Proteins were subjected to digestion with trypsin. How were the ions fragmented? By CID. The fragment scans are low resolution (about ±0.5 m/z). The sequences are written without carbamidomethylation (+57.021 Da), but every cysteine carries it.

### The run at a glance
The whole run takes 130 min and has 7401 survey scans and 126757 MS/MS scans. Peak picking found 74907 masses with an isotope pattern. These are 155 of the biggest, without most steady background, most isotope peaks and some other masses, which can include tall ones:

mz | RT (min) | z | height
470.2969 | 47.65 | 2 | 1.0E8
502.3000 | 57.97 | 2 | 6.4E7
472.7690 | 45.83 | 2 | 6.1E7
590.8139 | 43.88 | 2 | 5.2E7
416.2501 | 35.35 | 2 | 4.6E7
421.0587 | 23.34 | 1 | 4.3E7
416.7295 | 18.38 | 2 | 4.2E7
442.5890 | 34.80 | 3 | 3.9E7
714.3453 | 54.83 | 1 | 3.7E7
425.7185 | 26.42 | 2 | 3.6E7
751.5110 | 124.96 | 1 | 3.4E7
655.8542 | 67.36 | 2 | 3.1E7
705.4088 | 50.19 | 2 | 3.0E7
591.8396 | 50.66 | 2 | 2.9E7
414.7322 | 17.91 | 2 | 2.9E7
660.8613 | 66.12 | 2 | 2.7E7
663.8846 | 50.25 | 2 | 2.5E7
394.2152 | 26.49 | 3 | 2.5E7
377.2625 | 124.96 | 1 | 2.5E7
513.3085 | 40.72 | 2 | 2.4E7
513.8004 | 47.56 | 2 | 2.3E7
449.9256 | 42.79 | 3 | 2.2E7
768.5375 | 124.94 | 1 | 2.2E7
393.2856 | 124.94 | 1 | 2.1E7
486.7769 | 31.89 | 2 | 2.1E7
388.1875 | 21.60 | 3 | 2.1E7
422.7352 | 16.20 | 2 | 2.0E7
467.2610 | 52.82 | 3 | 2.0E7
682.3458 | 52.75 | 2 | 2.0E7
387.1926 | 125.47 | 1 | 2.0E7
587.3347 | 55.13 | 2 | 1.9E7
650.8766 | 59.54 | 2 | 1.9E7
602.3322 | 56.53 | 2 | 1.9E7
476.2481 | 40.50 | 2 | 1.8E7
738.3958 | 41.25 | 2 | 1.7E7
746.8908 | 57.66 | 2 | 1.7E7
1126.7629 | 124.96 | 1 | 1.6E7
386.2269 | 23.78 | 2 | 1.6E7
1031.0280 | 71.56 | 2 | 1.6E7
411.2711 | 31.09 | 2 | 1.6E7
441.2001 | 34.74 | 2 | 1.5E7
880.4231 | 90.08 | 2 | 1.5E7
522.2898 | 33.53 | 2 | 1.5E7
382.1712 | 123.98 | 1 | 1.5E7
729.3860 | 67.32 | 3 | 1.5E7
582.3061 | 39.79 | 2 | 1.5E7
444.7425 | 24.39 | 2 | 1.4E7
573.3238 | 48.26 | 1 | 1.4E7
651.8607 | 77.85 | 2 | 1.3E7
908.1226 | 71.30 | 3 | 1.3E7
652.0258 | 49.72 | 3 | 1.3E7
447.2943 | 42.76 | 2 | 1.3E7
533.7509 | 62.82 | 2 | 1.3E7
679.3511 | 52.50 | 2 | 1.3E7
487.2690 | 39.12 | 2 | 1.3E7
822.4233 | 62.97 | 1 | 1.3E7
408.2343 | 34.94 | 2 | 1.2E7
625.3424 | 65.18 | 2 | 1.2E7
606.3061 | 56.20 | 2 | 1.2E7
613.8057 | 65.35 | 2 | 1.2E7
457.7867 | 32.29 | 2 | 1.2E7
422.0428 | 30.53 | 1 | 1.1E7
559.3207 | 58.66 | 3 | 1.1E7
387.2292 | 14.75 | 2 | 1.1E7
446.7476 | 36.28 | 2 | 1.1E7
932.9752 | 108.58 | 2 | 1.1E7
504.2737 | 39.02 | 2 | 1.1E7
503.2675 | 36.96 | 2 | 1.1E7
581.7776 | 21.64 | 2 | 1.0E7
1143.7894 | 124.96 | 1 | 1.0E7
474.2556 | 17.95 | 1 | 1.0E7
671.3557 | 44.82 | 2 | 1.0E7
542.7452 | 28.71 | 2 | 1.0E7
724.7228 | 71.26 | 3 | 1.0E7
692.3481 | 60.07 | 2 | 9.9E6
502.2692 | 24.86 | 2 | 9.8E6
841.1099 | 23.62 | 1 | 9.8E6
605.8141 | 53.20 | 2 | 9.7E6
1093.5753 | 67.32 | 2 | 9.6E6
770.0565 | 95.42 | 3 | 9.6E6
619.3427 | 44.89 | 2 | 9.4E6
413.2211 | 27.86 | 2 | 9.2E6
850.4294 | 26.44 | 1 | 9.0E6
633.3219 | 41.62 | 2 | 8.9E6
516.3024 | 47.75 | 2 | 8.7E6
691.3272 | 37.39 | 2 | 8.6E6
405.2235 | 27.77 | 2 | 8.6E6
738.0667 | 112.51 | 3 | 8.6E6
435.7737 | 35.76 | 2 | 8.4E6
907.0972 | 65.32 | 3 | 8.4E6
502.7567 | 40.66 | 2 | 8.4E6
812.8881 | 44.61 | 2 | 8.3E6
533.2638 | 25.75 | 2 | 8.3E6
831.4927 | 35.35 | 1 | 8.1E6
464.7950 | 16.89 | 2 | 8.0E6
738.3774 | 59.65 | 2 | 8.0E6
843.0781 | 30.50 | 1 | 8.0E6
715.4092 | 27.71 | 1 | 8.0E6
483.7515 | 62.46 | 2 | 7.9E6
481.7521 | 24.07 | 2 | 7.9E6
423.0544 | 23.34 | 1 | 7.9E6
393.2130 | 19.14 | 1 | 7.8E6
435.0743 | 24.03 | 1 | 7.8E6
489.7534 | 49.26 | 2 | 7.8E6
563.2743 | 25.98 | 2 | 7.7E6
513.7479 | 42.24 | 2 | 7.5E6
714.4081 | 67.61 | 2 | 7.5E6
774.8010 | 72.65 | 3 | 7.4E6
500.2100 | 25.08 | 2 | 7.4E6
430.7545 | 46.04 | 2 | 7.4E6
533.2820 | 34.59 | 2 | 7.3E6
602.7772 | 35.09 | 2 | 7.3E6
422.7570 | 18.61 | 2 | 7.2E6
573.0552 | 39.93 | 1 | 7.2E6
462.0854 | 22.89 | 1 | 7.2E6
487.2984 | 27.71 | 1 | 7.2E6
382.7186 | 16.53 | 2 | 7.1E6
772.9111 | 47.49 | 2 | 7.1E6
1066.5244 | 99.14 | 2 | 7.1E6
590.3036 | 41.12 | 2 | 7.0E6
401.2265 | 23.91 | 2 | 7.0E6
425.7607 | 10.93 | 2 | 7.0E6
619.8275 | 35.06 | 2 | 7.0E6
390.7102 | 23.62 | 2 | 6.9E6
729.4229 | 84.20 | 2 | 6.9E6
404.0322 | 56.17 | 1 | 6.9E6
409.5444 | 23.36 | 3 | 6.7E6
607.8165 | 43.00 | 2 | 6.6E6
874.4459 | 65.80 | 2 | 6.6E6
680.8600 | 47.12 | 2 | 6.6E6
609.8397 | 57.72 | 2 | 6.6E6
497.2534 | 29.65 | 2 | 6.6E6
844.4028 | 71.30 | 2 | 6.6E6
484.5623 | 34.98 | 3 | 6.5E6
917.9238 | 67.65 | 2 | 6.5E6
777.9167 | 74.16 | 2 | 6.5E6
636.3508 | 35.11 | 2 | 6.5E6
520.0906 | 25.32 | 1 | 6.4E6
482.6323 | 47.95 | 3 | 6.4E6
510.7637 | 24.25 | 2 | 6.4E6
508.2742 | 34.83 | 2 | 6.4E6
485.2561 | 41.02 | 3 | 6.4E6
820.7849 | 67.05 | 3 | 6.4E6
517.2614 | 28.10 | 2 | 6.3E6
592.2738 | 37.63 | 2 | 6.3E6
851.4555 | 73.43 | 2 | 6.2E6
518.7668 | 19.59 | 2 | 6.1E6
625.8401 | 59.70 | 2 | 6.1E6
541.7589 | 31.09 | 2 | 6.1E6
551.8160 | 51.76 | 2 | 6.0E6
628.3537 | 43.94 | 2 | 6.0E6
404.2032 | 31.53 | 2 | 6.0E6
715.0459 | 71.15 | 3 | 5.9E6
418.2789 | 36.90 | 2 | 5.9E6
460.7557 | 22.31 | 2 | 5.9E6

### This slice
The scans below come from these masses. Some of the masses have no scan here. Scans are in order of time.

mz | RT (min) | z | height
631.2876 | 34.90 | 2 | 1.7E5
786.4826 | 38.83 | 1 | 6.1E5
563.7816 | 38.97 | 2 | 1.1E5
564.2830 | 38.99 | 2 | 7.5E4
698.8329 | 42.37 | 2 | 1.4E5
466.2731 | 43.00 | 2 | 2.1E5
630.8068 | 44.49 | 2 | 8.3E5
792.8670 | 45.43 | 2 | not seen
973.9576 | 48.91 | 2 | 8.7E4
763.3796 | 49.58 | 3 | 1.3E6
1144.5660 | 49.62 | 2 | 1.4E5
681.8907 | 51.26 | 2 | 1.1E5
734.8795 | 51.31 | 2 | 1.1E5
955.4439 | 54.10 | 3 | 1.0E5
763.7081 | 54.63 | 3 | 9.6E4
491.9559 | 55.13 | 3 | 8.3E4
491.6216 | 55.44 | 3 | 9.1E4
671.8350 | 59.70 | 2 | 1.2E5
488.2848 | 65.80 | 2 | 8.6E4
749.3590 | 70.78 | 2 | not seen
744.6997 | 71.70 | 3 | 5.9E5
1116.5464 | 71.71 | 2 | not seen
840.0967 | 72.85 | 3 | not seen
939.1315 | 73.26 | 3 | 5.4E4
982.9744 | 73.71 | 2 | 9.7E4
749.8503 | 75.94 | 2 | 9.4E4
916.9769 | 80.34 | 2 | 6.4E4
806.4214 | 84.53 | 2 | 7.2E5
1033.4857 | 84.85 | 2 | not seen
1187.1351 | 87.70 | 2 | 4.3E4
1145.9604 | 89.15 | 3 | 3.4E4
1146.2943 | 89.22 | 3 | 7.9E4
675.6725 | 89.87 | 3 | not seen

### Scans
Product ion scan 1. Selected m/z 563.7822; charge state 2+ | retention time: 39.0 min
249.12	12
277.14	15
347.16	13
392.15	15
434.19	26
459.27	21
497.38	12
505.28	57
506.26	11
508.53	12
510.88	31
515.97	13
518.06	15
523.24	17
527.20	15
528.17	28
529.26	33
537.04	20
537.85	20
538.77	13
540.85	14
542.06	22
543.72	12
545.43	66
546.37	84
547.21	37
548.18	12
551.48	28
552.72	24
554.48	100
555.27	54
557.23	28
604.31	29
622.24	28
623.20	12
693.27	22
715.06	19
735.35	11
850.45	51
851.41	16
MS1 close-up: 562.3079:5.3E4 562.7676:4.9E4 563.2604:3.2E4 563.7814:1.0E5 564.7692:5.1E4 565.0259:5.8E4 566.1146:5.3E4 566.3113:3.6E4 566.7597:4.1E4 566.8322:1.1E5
Interpretation: LYDMVASTAR
ID confidence: 95%
Assignments: a2 = 249.12, b2 = 277.14, y3 = 347.16, b3 = 392.15, y4 = 434.19, y5 = 505.28, y5 M+1 = 506.26, b4 = 523.24, prec-H2O 2+ = 554.48, y6 = 604.31, b5 = 622.24, b5 M+1 = 623.20, b6 = 693.27, y7 = 735.35, y8 = 850.45, y8 M+1 = 851.41

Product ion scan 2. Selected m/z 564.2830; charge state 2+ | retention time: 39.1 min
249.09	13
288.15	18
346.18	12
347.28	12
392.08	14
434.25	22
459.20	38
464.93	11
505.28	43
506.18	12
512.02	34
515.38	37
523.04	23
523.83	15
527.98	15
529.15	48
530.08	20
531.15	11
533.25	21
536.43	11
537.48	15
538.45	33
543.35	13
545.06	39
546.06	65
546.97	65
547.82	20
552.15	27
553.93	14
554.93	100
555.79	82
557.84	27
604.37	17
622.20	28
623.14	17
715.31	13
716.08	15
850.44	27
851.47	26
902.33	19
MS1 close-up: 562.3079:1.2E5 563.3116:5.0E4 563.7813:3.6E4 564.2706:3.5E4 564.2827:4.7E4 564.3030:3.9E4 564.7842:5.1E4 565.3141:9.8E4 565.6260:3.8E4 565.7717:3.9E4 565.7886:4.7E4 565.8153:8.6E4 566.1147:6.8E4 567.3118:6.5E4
Interpretation: LYDMVASTAR with an M+1 precursor
ID confidence: 98%
Assignments: a2 = 249.09, b3 = 392.08, y4 = 434.25, y5 = 505.28, y5 M+1 = 506.18, prec-H2O 2+ = 554.93, y6 = 604.37, b5 = 622.20, y8 = 850.44

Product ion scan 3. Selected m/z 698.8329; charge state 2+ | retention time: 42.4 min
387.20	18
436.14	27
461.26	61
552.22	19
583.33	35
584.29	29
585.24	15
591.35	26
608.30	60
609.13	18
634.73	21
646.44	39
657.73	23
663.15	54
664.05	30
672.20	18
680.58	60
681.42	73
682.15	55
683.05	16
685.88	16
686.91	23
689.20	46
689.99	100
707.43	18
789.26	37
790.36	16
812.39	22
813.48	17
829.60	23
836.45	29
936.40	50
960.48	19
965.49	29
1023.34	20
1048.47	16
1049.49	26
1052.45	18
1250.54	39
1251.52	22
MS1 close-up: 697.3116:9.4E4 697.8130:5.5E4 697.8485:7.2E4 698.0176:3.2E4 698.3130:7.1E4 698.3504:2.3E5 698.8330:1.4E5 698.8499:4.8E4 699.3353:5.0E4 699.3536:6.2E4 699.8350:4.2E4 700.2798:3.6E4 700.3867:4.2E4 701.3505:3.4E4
Interpretation: GADTSEEVFSQVK
ID confidence: 99%
Assignments: y4 = 461.26, y5-NH3 = 591.35, y5 = 608.30, y5 M+1 = 609.13, y11 2+ = 634.73, b7-H2O = 672.20, prec-H2O 2+ = 689.99, y6 = 707.43, b8 = 789.26, b8 M+1 = 790.36, y7 = 836.45, b9 = 936.40, y8 = 965.49, b10 = 1023.34, y9 = 1052.45, b12 = 1250.54

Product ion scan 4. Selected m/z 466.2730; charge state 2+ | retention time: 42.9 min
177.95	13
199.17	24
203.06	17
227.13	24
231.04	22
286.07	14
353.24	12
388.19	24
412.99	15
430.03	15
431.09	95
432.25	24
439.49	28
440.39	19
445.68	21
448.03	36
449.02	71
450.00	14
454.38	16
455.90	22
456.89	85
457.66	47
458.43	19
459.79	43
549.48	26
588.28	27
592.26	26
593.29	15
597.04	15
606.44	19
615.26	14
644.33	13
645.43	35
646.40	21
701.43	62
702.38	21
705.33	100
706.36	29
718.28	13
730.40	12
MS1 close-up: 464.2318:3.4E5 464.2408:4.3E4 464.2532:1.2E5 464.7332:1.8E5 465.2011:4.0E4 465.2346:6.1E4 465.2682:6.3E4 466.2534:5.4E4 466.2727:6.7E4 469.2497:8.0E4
Interpretation: VMISLAAAR
ID confidence: 98%
Assignments: a2 = 203.06, b2 = 231.04, y4 = 388.19, b4 = 431.09, b4 M+1 = 432.25, prec-H2O 2+ = 456.89, y6 = 588.28, b6 = 615.26, y7 = 701.43, y7 M+1 = 702.38

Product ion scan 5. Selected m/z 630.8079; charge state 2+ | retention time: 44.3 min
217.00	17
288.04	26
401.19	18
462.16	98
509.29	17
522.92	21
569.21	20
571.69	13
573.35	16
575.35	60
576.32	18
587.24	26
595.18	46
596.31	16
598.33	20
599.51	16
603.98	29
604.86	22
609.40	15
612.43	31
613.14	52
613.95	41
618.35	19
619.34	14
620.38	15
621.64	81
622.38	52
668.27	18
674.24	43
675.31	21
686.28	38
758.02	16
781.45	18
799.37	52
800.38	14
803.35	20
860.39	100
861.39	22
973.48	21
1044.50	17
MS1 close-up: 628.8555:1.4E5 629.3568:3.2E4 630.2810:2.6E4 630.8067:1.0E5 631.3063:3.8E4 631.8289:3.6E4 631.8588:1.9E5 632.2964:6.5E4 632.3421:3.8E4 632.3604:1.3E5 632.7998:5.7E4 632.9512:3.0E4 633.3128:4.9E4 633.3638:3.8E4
Interpretation: SEALGEVLN(+0.98)GDR
ID confidence: 90%
Assignments: b2 = 217.00, b3 = 288.04, b4 = 401.19, y4 = 462.16, y10 2+ = 522.92, b6-H2O = 569.21, y5 = 575.35, y5 M+1 = 576.32, b6 = 587.24, prec-H2O 2+ = 621.64, b7-H2O = 668.27, y6 = 674.24, y6 M+1 = 675.31, b7 = 686.28, b8-H2O = 781.45, b8 = 799.37, b8 M+1 = 800.38, y7 = 803.35, y8 = 860.39, y8 M+1 = 861.39, y9 = 973.48, y10 = 1044.50

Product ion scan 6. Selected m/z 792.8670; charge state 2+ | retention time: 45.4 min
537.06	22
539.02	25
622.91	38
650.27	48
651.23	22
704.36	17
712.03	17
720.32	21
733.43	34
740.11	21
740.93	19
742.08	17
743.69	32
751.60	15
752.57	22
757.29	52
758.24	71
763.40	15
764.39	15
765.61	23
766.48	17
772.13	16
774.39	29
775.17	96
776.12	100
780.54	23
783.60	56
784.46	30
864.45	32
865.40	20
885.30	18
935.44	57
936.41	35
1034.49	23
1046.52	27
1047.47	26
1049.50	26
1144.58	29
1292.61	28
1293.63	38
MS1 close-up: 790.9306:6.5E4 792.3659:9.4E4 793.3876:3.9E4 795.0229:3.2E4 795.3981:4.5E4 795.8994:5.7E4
Interpretation: YQEEVATLNEEMK with an M+1 precursor
ID confidence: 99%
Assignments: y5 = 650.27, y5 M+1 = 651.23, b6 = 720.32, y6 = 763.40, prec-H2O 2+ = 783.60, y7 = 864.45, y7 M+1 = 865.40, y8 = 935.44, y8 M+1 = 936.41, y9 = 1034.49, y11 = 1292.61

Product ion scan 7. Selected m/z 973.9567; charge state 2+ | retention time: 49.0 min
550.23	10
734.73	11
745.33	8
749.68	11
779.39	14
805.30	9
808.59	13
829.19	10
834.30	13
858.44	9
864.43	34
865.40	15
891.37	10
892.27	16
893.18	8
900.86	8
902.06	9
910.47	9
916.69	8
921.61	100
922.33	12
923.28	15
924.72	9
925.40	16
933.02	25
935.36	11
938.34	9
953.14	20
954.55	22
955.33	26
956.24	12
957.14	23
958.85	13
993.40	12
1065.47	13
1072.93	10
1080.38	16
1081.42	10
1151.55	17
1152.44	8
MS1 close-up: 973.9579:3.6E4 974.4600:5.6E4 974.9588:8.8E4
Interpretation: PLLDVEEASEPSDSTTEK
ID confidence: 90%
Assignments: y8 = 864.43, y8 M+1 = 865.40, b9 = 954.55, y9 = 993.40, b10-H2O = 1065.47, y10 = 1080.38, y10 M+1 = 1081.42, y11 = 1151.55, y11 M+1 = 1152.44

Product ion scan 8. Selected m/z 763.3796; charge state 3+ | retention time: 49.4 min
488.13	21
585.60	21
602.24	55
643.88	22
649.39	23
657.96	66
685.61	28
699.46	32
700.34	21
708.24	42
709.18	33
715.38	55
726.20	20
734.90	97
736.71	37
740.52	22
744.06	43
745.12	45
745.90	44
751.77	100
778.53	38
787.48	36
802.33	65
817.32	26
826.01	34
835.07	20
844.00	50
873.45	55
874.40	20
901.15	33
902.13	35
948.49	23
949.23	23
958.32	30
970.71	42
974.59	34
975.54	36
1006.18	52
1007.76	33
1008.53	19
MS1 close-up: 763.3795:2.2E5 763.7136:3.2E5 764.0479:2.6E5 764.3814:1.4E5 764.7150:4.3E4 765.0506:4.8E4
Interpretation: YNAGLSHTNQDLTASLNLNNK
ID confidence: 99%
Assignments: y4 = 488.13, y5 = 602.24, b12 2+ = 657.96, b13 2+ = 708.24, y6 = 715.38, b7-NH3 = 726.20, b14 2+ = 744.06, b15 2+ = 787.48, y7 = 802.33, b16-H2O 2+ = 835.07, b16 2+ = 844.00, y8 = 873.45, y8 M+1 = 874.40, b17 2+ = 901.15, b18-H2O 2+ = 948.49, b9 = 958.32, y18 2+ = 970.71, y9 = 974.59, y19 2+ = 1006.18

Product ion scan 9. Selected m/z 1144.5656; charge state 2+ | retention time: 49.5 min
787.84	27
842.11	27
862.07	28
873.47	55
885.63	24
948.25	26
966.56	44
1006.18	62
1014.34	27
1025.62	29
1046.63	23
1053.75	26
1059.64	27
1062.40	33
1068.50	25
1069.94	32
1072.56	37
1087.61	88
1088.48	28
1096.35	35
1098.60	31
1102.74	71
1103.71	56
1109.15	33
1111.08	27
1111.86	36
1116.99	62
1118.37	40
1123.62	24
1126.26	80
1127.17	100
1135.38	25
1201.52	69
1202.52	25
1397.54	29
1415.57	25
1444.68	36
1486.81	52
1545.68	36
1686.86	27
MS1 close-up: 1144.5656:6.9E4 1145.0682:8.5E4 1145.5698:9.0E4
Interpretation: YNAGLSHTNQDLTASLNLNNK
ID confidence: 99%
Assignments: y15 2+ = 842.11, y8 = 873.47, y16 2+ = 885.63, y19 2+ = 1006.18, b10-H2O = 1068.50, y10 = 1087.61, y10 M+1 = 1088.48, prec-H2O 2+ = 1135.38, b11 = 1201.52, b11 M+1 = 1202.52, b13 = 1415.57, y13 = 1444.68, b14 = 1486.81, y14 = 1545.68, b16 = 1686.86

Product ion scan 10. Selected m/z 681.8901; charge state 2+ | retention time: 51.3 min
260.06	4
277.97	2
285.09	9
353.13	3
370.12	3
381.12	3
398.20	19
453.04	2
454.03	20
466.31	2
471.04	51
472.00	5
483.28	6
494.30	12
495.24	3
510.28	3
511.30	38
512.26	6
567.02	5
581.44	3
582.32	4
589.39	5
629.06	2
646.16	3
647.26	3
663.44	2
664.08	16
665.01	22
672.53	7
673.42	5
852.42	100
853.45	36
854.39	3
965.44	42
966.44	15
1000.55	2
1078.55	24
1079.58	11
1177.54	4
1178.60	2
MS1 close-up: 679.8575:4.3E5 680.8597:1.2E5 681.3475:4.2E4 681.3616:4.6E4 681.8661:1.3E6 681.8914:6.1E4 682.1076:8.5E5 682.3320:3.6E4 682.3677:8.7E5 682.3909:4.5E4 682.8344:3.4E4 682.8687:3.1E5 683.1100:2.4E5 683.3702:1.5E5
Interpretation: SLEAAALVPLHNK
ID confidence: 30%
Assignments: y3-NH3 = 381.12, y3 = 398.20, b5-H2O = 454.03, y4-NH3 = 494.30, y4-NH3 M+1 = 495.24, y4 = 511.30, y4 M+1 = 512.26, b9 = 852.42, b9 M+1 = 853.45, b10 = 965.44, b10 M+1 = 966.44

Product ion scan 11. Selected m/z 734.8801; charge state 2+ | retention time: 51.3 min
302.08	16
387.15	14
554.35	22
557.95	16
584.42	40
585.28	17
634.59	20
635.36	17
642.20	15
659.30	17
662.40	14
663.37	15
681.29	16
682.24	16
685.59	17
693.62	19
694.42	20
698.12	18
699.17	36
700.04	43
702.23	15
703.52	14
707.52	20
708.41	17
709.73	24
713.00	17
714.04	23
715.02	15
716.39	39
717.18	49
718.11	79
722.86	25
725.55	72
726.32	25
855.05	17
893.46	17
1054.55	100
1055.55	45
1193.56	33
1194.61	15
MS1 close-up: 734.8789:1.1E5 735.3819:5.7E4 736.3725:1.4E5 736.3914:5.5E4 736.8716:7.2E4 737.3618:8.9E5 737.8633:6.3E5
Interpretation: VSDLPDAELDPAVK
ID confidence: 75%
Assignments: b3 = 302.08, a4 = 387.15, y11 2+ = 584.42, y6 or y12 2+ = 642.20, y13 2+ = 685.59, prec-H2O 2+ = 725.55, y10 = 1054.55

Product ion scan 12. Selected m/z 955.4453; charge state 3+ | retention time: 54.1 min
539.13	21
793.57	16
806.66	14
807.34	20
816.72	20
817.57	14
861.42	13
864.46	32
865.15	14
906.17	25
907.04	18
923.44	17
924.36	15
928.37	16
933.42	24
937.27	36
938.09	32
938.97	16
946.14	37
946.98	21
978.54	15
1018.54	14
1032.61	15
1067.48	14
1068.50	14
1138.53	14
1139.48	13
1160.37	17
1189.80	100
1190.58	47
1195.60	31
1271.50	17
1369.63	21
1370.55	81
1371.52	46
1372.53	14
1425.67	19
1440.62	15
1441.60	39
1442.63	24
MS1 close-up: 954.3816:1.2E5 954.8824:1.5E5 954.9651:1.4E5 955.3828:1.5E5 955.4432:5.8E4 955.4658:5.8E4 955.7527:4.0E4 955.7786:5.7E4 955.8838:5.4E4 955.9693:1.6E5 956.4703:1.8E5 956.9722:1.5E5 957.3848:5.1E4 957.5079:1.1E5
Interpretation: EDGLAPPQPHGGGPADAYDPNYVPDSVK with an M+1 precursor
ID confidence: 50%
Assignments: y23 3+ = 793.57, y7 = 807.34, b19 2+ = 923.44, y9 = 1018.54, b12-H2O = 1138.53, b23 2+ = 1160.37, y23 2+ = 1189.80, b13-H2O = 1195.60

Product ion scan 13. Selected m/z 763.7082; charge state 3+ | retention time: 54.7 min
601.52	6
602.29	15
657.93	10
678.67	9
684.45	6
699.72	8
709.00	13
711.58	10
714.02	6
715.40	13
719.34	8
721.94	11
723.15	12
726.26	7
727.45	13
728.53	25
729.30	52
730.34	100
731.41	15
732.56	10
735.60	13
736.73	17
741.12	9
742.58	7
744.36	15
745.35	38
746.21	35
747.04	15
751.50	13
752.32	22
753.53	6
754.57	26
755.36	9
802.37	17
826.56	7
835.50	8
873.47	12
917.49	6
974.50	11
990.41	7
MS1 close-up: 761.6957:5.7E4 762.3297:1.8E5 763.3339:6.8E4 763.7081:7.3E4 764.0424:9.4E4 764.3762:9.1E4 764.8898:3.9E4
Interpretation: YN(+0.98)AGLSHTNQDLTASLNLNNK
ID confidence: 40%
Other contenders: YNAGLSHTN(+0.98)QDLTASLNLNNK [30%]; YNAGLSHTNQ(+0.98)DLTASLNLNNK [10%]
The fragments leave the site open.
Assignments for the first candidate: y5 = 602.29, b13 2+ = 709.00, y13-H2O 2+ = 714.02, y6 = 715.40, y13 2+ = 723.15, b7-H2O = 726.26, b7 or b14 2+ = 744.36, y7 = 802.37, b16-H2O 2+ = 835.50, y8 = 873.47, y9 = 974.50

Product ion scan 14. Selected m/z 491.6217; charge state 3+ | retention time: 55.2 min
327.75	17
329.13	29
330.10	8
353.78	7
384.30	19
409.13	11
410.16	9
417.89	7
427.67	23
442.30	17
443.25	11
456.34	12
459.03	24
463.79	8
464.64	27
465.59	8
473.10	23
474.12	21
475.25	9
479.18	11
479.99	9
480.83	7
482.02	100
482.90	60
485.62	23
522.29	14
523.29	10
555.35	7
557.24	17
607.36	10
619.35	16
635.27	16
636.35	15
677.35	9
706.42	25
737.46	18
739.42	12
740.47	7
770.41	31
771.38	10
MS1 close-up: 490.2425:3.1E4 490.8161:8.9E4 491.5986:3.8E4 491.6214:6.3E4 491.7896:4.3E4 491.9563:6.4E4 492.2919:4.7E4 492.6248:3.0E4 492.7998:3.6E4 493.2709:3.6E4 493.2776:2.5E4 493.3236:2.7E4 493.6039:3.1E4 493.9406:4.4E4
Interpretation: KPSPFPLSPYLVK
ID confidence: 85%
Assignments: b6 2+ = 327.75, y6 2+ = 353.78, b7 2+ = 384.30, b8 2+ = 427.67, y8 2+ = 459.03, y4 = 522.29, b5 = 557.24, y5 = 619.35, y6 = 706.42

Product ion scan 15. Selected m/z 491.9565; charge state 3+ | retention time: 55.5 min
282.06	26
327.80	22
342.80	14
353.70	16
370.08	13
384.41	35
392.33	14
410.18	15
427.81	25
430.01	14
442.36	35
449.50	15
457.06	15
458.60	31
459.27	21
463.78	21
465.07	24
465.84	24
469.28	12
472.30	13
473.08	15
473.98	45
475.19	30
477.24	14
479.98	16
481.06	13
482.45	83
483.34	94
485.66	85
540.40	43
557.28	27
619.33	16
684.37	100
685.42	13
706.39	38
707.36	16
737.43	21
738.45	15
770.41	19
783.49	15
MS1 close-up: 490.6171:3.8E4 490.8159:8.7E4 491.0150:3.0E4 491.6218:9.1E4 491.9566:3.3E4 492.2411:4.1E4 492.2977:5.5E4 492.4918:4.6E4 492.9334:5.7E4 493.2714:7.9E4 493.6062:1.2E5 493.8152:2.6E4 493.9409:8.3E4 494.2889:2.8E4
Interpretation: KPSPFPLSPYLVK with an M+1 precursor
ID confidence: 45%
Assignments: b6 2+ = 327.80, y6 2+ = 353.70, b7 2+ = 384.41, b4 or y7 2+ = 410.18, b8 2+ = 427.81, y8 2+ = 458.60, prec-H2O 3+ = 485.66, b5 = 557.28, y5 = 619.33, y6 = 706.39, y6 M+1 = 707.36

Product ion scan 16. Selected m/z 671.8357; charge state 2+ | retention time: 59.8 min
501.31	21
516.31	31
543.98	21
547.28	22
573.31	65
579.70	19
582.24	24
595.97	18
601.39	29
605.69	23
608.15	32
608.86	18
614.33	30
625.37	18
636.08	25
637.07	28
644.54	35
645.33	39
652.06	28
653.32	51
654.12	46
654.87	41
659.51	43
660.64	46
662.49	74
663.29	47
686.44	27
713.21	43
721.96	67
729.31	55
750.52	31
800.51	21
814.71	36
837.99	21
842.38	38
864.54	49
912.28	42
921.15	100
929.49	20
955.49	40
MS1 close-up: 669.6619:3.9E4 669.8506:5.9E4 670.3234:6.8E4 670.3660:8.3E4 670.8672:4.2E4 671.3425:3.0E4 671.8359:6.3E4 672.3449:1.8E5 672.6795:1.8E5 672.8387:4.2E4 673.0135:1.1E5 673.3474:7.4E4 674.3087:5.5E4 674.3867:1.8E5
Interpretation: SSNVLLFEDYR
ID confidence: 90%
Assignments: b5 = 501.31, y4 = 582.24, b6 = 614.33, y5 = 729.31, y6 = 842.38, y7 = 955.49

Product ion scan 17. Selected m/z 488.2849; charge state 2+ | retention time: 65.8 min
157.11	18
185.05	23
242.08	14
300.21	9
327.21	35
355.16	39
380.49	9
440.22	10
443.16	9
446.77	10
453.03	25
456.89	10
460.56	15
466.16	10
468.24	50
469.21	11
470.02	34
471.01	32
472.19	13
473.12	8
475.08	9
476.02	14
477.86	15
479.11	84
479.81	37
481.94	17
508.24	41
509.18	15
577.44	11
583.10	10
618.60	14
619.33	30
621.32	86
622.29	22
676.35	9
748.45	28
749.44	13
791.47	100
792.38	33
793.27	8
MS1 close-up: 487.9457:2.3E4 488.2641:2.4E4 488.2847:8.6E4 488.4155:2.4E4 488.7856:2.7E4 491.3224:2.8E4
Interpretation: ALGLLDFAR
ID confidence: 99%
Assignments: a2 = 157.11, b2 = 185.05, b3 = 242.08, b4 = 355.16, a5 = 440.22, b5 = 468.24, b5 M+1 = 469.21, prec-H2O 2+ = 479.11, y4 = 508.24, y4 M+1 = 509.18, y5 = 621.32, y5 M+1 = 622.29, y7 = 791.47, y7 M+1 = 792.38

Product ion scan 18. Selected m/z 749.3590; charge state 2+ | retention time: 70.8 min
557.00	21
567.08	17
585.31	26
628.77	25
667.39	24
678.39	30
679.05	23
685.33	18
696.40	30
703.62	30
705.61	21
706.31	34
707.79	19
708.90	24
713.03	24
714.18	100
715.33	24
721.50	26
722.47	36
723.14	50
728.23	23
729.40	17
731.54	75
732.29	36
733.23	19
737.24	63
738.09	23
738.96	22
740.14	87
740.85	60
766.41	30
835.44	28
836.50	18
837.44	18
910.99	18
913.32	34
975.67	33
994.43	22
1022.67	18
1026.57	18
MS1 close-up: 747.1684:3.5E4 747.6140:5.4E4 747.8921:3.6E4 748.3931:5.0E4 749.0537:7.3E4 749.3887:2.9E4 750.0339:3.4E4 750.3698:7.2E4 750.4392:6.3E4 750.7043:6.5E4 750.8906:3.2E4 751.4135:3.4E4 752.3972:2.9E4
Interpretation: GDWLLFEYQNGR
ID confidence: 90%
Assignments: b5 = 585.31, b6 = 732.29, b6 M+1 = 733.23, prec-H2O 2+ = 740.14, y6 = 766.41, y7 = 913.32, y8 = 1026.57

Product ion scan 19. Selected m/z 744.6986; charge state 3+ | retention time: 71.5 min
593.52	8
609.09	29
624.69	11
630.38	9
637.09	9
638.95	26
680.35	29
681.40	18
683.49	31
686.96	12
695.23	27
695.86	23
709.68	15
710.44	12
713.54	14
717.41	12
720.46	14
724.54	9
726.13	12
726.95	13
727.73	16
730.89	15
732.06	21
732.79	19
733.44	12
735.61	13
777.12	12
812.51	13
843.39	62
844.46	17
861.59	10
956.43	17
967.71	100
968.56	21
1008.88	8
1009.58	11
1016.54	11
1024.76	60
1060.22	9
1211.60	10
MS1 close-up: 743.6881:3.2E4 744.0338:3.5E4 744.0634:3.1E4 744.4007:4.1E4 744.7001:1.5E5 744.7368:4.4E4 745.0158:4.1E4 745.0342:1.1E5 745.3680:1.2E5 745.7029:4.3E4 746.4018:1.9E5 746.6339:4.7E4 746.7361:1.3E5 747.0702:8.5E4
Interpretation: IANPDFKDDPYIYAFDSLK
ID confidence: 99%
Assignments: y10 2+ or y5 = 609.09, b11 2+ = 638.95, y6 = 680.35, y17 3+ = 683.49, b12 2+ = 695.23, b13 2+ = 777.12, b14 2+ = 812.51, y7 = 843.39, y7 M+1 = 844.46, y14 2+ = 861.59, y8 = 956.43, y16 2+ = 967.71, b9 = 1016.54, y17 2+ = 1024.76, y18 2+ = 1060.22

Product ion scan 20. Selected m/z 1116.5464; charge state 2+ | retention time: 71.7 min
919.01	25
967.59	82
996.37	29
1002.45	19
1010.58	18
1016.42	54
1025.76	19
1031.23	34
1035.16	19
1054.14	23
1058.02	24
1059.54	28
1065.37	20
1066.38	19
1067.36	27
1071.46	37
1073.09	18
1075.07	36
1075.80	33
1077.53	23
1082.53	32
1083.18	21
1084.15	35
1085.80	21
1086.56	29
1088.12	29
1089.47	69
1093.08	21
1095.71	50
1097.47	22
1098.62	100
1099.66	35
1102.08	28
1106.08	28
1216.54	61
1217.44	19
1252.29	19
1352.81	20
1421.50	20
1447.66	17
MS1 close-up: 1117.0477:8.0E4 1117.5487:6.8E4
Interpretation: IANPDFKDDPYIYAFDSLK
ID confidence: 45%
Assignments: y15 2+ = 919.01, y16 2+ = 967.59, b9 = 1016.42, y10 = 1216.54, y10 M+1 = 1217.44

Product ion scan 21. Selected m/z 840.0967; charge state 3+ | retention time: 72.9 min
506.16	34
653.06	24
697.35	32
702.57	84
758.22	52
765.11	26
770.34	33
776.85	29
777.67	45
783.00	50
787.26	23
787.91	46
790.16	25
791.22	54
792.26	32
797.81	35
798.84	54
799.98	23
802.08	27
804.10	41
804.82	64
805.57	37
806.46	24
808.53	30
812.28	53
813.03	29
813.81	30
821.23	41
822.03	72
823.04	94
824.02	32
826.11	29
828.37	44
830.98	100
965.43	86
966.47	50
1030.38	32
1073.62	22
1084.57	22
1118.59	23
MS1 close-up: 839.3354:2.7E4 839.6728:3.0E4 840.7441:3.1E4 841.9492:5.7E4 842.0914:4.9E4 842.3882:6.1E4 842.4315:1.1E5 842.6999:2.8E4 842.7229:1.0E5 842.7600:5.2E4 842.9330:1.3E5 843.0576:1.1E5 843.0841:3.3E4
Interpretation: unidentified

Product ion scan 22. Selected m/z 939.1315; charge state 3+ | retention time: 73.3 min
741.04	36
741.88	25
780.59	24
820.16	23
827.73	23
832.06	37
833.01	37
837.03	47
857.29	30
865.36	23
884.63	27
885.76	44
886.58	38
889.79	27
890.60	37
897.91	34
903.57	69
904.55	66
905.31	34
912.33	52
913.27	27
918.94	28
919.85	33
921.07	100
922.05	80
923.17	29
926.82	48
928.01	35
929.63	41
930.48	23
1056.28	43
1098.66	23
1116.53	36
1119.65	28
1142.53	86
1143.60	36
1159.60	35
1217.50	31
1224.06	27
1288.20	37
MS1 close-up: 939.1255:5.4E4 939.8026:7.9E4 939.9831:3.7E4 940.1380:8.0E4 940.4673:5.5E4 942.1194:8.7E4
Interpretation: GGEKENLDLSDLNSSLPAAAAALSAEDR with an M+1 precursor
ID confidence: 75%
Assignments: b15 2+ = 780.59, b16 2+ = 837.03, b17 2+ = 885.76, y9 = 903.57, b18 2+ = 921.07, b23 2+ = 1119.65, y12 = 1142.53, y12 M+1 = 1143.60

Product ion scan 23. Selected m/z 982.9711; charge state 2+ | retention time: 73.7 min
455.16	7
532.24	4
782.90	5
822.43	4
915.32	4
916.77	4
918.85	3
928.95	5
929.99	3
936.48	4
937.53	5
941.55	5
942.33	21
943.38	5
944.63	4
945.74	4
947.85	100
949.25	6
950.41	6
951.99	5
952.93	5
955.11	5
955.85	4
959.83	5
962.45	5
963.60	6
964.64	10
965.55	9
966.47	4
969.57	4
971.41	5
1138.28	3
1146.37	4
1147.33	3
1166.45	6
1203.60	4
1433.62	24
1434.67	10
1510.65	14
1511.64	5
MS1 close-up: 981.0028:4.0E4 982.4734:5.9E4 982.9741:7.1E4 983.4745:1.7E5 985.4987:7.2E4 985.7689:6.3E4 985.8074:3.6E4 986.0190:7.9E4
Interpretation: SAEIMPGINSFFTDPPKN
ID confidence: 80%
Assignments: y4 = 455.16, b5 = 532.24, y14 2+ = 782.90, y10 = 1166.45, y13 = 1433.62, y13 M+1 = 1434.67, b14 = 1510.65, b14 M+1 = 1511.64

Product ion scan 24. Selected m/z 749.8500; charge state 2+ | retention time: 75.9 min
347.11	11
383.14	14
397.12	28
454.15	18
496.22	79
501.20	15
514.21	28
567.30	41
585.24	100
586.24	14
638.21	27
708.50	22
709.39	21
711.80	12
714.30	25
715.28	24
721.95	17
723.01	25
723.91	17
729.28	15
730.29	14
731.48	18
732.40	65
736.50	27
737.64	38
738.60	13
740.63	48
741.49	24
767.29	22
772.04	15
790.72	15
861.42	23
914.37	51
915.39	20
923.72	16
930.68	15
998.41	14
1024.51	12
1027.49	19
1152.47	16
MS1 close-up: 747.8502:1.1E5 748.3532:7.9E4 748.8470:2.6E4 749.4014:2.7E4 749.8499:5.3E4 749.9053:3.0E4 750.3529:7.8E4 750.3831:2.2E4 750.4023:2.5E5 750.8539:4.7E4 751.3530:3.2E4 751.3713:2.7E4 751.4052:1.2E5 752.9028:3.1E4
Interpretation: GDWLLFEYQN(+0.98)GR
ID confidence: 95%
Assignments: y3 = 347.11, b4-H2O = 454.15, y8 2+ = 514.21, b5-H2O = 567.30, b5 = 585.24, b5 M+1 = 586.24, y5 = 638.21, b6-H2O = 714.30, b6 = 732.40, prec-H2O 2+ = 740.63, y6 = 767.29, b7 = 861.42, y7 = 914.37, y7 M+1 = 915.39, b8 = 1024.51, y8 = 1027.49, b9 = 1152.47

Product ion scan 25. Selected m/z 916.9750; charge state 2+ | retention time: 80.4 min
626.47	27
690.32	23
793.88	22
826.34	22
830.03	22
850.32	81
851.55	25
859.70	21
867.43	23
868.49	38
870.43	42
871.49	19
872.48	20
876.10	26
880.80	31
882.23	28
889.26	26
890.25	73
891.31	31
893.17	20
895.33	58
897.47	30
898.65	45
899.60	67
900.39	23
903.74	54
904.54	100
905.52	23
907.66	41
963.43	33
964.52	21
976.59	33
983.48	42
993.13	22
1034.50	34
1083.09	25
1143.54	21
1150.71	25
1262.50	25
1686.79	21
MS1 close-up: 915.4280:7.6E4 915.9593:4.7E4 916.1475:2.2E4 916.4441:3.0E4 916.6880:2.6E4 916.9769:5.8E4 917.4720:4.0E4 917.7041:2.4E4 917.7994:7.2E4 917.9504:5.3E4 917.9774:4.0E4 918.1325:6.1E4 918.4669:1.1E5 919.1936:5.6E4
Interpretation: SAEVIADIALCPFEAVK
ID confidence: 90%
Assignments: y6 = 690.32, y7 = 850.32, b9 = 870.43, b9 M+1 = 871.49, prec-H2O 2+ = 907.66, y8 = 963.43, y8 M+1 = 964.52, b10 = 983.48, y9 = 1034.50, b11 = 1143.54, y11 = 1262.50, b16 = 1686.79

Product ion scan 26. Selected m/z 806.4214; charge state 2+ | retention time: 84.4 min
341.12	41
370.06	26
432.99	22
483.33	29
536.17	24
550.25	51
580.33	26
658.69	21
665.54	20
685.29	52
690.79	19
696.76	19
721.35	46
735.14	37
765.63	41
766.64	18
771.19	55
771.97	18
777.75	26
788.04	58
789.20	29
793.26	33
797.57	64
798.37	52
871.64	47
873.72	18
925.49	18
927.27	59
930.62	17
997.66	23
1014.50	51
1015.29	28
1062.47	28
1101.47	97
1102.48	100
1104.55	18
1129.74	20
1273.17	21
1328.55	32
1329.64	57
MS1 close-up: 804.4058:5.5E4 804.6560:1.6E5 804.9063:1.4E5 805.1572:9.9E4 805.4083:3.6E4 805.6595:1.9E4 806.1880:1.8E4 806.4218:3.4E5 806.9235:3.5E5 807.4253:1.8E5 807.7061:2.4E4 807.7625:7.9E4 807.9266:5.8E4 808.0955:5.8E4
Interpretation: LGIGGLSSEFTDIFR
ID confidence: 99%
Assignments: b4 = 341.12, a6 = 483.33, y4 = 550.25, b7-H2O = 580.33, b8 = 685.29, y13 2+ = 721.35, prec-H2O 2+ = 797.57, y7 = 927.27, y8 = 1014.50, b11 = 1062.47, y9 = 1101.47, y12 = 1328.55

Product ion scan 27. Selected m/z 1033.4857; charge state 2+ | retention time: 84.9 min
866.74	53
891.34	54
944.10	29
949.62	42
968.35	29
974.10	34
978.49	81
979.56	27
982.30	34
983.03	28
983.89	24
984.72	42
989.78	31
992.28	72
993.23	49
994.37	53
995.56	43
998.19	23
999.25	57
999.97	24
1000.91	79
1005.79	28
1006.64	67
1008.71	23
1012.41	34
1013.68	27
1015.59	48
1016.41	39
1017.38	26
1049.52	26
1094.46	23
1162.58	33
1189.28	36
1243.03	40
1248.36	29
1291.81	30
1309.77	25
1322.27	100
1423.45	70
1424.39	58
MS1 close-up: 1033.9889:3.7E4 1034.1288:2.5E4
Interpretation: EFGPYYFIASPYPFPDR
ID confidence: 90%
Assignments: y7 = 891.34, y8 = 978.49, y8 M+1 = 979.56, y9 = 1049.52, y10 = 1162.58, y11 = 1309.77

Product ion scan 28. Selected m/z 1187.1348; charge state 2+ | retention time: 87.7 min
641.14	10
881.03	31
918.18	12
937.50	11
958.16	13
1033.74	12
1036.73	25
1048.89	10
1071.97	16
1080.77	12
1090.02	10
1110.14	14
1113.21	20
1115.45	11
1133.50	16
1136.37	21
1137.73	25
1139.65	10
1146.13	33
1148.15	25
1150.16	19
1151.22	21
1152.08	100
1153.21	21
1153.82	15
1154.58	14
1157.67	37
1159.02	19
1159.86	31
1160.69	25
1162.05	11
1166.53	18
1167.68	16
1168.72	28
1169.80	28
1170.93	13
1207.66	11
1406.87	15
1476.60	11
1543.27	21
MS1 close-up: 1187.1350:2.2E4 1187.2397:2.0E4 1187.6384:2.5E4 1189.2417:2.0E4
Interpretation: no confident match

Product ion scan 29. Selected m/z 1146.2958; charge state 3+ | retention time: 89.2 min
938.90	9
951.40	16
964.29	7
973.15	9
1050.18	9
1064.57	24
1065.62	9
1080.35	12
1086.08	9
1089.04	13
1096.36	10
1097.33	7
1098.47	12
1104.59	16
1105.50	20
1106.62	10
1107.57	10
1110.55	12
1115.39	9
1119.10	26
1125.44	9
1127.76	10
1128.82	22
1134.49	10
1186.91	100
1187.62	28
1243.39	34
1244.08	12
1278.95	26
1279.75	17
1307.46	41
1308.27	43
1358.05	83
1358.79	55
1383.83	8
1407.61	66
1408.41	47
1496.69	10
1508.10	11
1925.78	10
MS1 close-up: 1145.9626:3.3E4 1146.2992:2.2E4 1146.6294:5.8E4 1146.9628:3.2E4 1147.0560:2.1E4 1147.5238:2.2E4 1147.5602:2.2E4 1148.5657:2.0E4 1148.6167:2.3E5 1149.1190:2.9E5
Interpretation: FFQSLVTGAIPVVVGAPNIQEFSPGEGAILHIK with an M+1 precursor
ID confidence: 55%
Assignments: y28 3+ = 938.90, b9 = 951.40, b10 = 1064.57, b10 M+1 = 1065.62, y21 2+ = 1089.04, y11-NH3 = 1104.59, y23 2+ = 1186.91, y24 2+ = 1243.39, y25 2+ or b25 2+ = 1278.95, y26 2+ = 1307.46, y27 2+ = 1358.05, y28 2+ or b28 2+ = 1407.61

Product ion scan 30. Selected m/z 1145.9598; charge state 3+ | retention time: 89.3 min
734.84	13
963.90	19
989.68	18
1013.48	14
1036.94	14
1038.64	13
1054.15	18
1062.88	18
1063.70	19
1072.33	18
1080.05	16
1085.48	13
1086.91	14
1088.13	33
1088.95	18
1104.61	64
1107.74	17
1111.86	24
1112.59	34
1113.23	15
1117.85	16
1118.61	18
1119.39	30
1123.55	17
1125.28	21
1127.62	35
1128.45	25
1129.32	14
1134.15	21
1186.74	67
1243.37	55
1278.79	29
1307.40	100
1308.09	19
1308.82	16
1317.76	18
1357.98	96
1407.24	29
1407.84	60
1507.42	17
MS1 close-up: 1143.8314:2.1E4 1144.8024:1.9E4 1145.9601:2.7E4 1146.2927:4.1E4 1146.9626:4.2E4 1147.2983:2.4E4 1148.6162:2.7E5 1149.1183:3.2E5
Interpretation: FFQSLVTGAIPVVVGAPNIQEFSPGEGAILHIK
ID confidence: 90%
Assignments: y19 2+ = 989.68, y11-NH3 = 1104.61, y23 2+ = 1186.74, y24 2+ = 1243.37, y25 2+ or b25 2+ = 1278.79, y26 2+ = 1307.40, y27 2+ = 1357.98, y28 2+ or b28 2+ = 1407.24, y30 2+ = 1507.42

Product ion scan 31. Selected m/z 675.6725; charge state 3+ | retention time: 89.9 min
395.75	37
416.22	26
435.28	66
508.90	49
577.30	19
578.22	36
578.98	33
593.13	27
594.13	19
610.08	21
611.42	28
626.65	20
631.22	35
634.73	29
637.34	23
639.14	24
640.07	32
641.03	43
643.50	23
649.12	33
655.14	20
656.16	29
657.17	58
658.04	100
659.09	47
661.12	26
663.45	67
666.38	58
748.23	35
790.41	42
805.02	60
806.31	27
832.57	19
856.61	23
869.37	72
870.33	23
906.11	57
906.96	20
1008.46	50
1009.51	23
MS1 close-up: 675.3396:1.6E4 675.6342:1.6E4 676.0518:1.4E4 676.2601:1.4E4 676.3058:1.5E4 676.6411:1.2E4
Interpretation: FVLDSLEGFFPDQLPGDK with an M+1 precursor
ID confidence: 90%
Assignments: y4 = 416.22, y8 2+ = 435.28, y9 2+ = 508.90, b10 2+ = 578.22, b11 2+ = 626.65, y6 = 657.17, b13 2+ = 748.23, b14 2+ = 805.02, y8 = 869.37, y8 M+1 = 870.33, b9 = 1008.46, b9 M+1 = 1009.51

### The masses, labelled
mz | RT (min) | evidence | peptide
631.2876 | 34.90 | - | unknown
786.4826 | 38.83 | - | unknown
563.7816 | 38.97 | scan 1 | LYDMVASTAR
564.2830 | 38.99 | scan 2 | LYDMVASTAR with an M+1 precursor
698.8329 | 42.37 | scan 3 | GADTSEEVFSQVK
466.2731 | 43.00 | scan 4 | VMISLAAAR
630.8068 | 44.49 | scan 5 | SEALGEVLN(+0.98)GDR
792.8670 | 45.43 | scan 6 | YQEEVATLNEEMK with an M+1 precursor
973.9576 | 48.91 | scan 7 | PLLDVEEASEPSDSTTEK
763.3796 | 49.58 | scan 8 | YNAGLSHTNQDLTASLNLNNK
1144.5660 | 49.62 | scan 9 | YNAGLSHTNQDLTASLNLNNK
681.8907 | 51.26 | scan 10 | SLEAAALVPLHNK (only a guess)
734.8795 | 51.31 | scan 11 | VSDLPDAELDPAVK (uncertain)
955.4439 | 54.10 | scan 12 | EDGLAPPQPHGGGPADAYDPNYVPDSVK with an M+1 precursor (uncertain)
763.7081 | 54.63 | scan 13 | YN(+0.98)AGLSHTNQDLTASLNLNNK (site uncertain)
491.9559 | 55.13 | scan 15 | KPSPFPLSPYLVK with an M+1 precursor (only a guess)
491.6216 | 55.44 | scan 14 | KPSPFPLSPYLVK
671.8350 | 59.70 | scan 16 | SSNVLLFEDYR
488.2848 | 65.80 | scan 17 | ALGLLDFAR
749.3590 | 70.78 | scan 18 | GDWLLFEYQNGR
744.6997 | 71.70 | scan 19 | IANPDFKDDPYIYAFDSLK
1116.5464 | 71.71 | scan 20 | IANPDFKDDPYIYAFDSLK (only a guess)
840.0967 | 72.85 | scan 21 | unknown
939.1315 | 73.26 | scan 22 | GGEKENLDLSDLNSSLPAAAAALSAEDR with an M+1 precursor (uncertain)
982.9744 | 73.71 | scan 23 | SAEIMPGINSFFTDPPKN (uncertain)
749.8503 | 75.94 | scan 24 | GDWLLFEYQN(+0.98)GR
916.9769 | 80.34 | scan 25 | SAEVIADIALCPFEAVK
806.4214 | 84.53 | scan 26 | LGIGGLSSEFTDIFR
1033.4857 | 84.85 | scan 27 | EFGPYYFIASPYPFPDR
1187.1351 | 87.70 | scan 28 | unknown
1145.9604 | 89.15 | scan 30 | FFQSLVTGAIPVVVGAPNIQEFSPGEGAILHIK
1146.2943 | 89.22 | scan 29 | FFQSLVTGAIPVVVGAPNIQEFSPGEGAILHIK with an M+1 precursor (uncertain)
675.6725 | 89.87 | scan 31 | FVLDSLEGFFPDQLPGDK with an M+1 precursor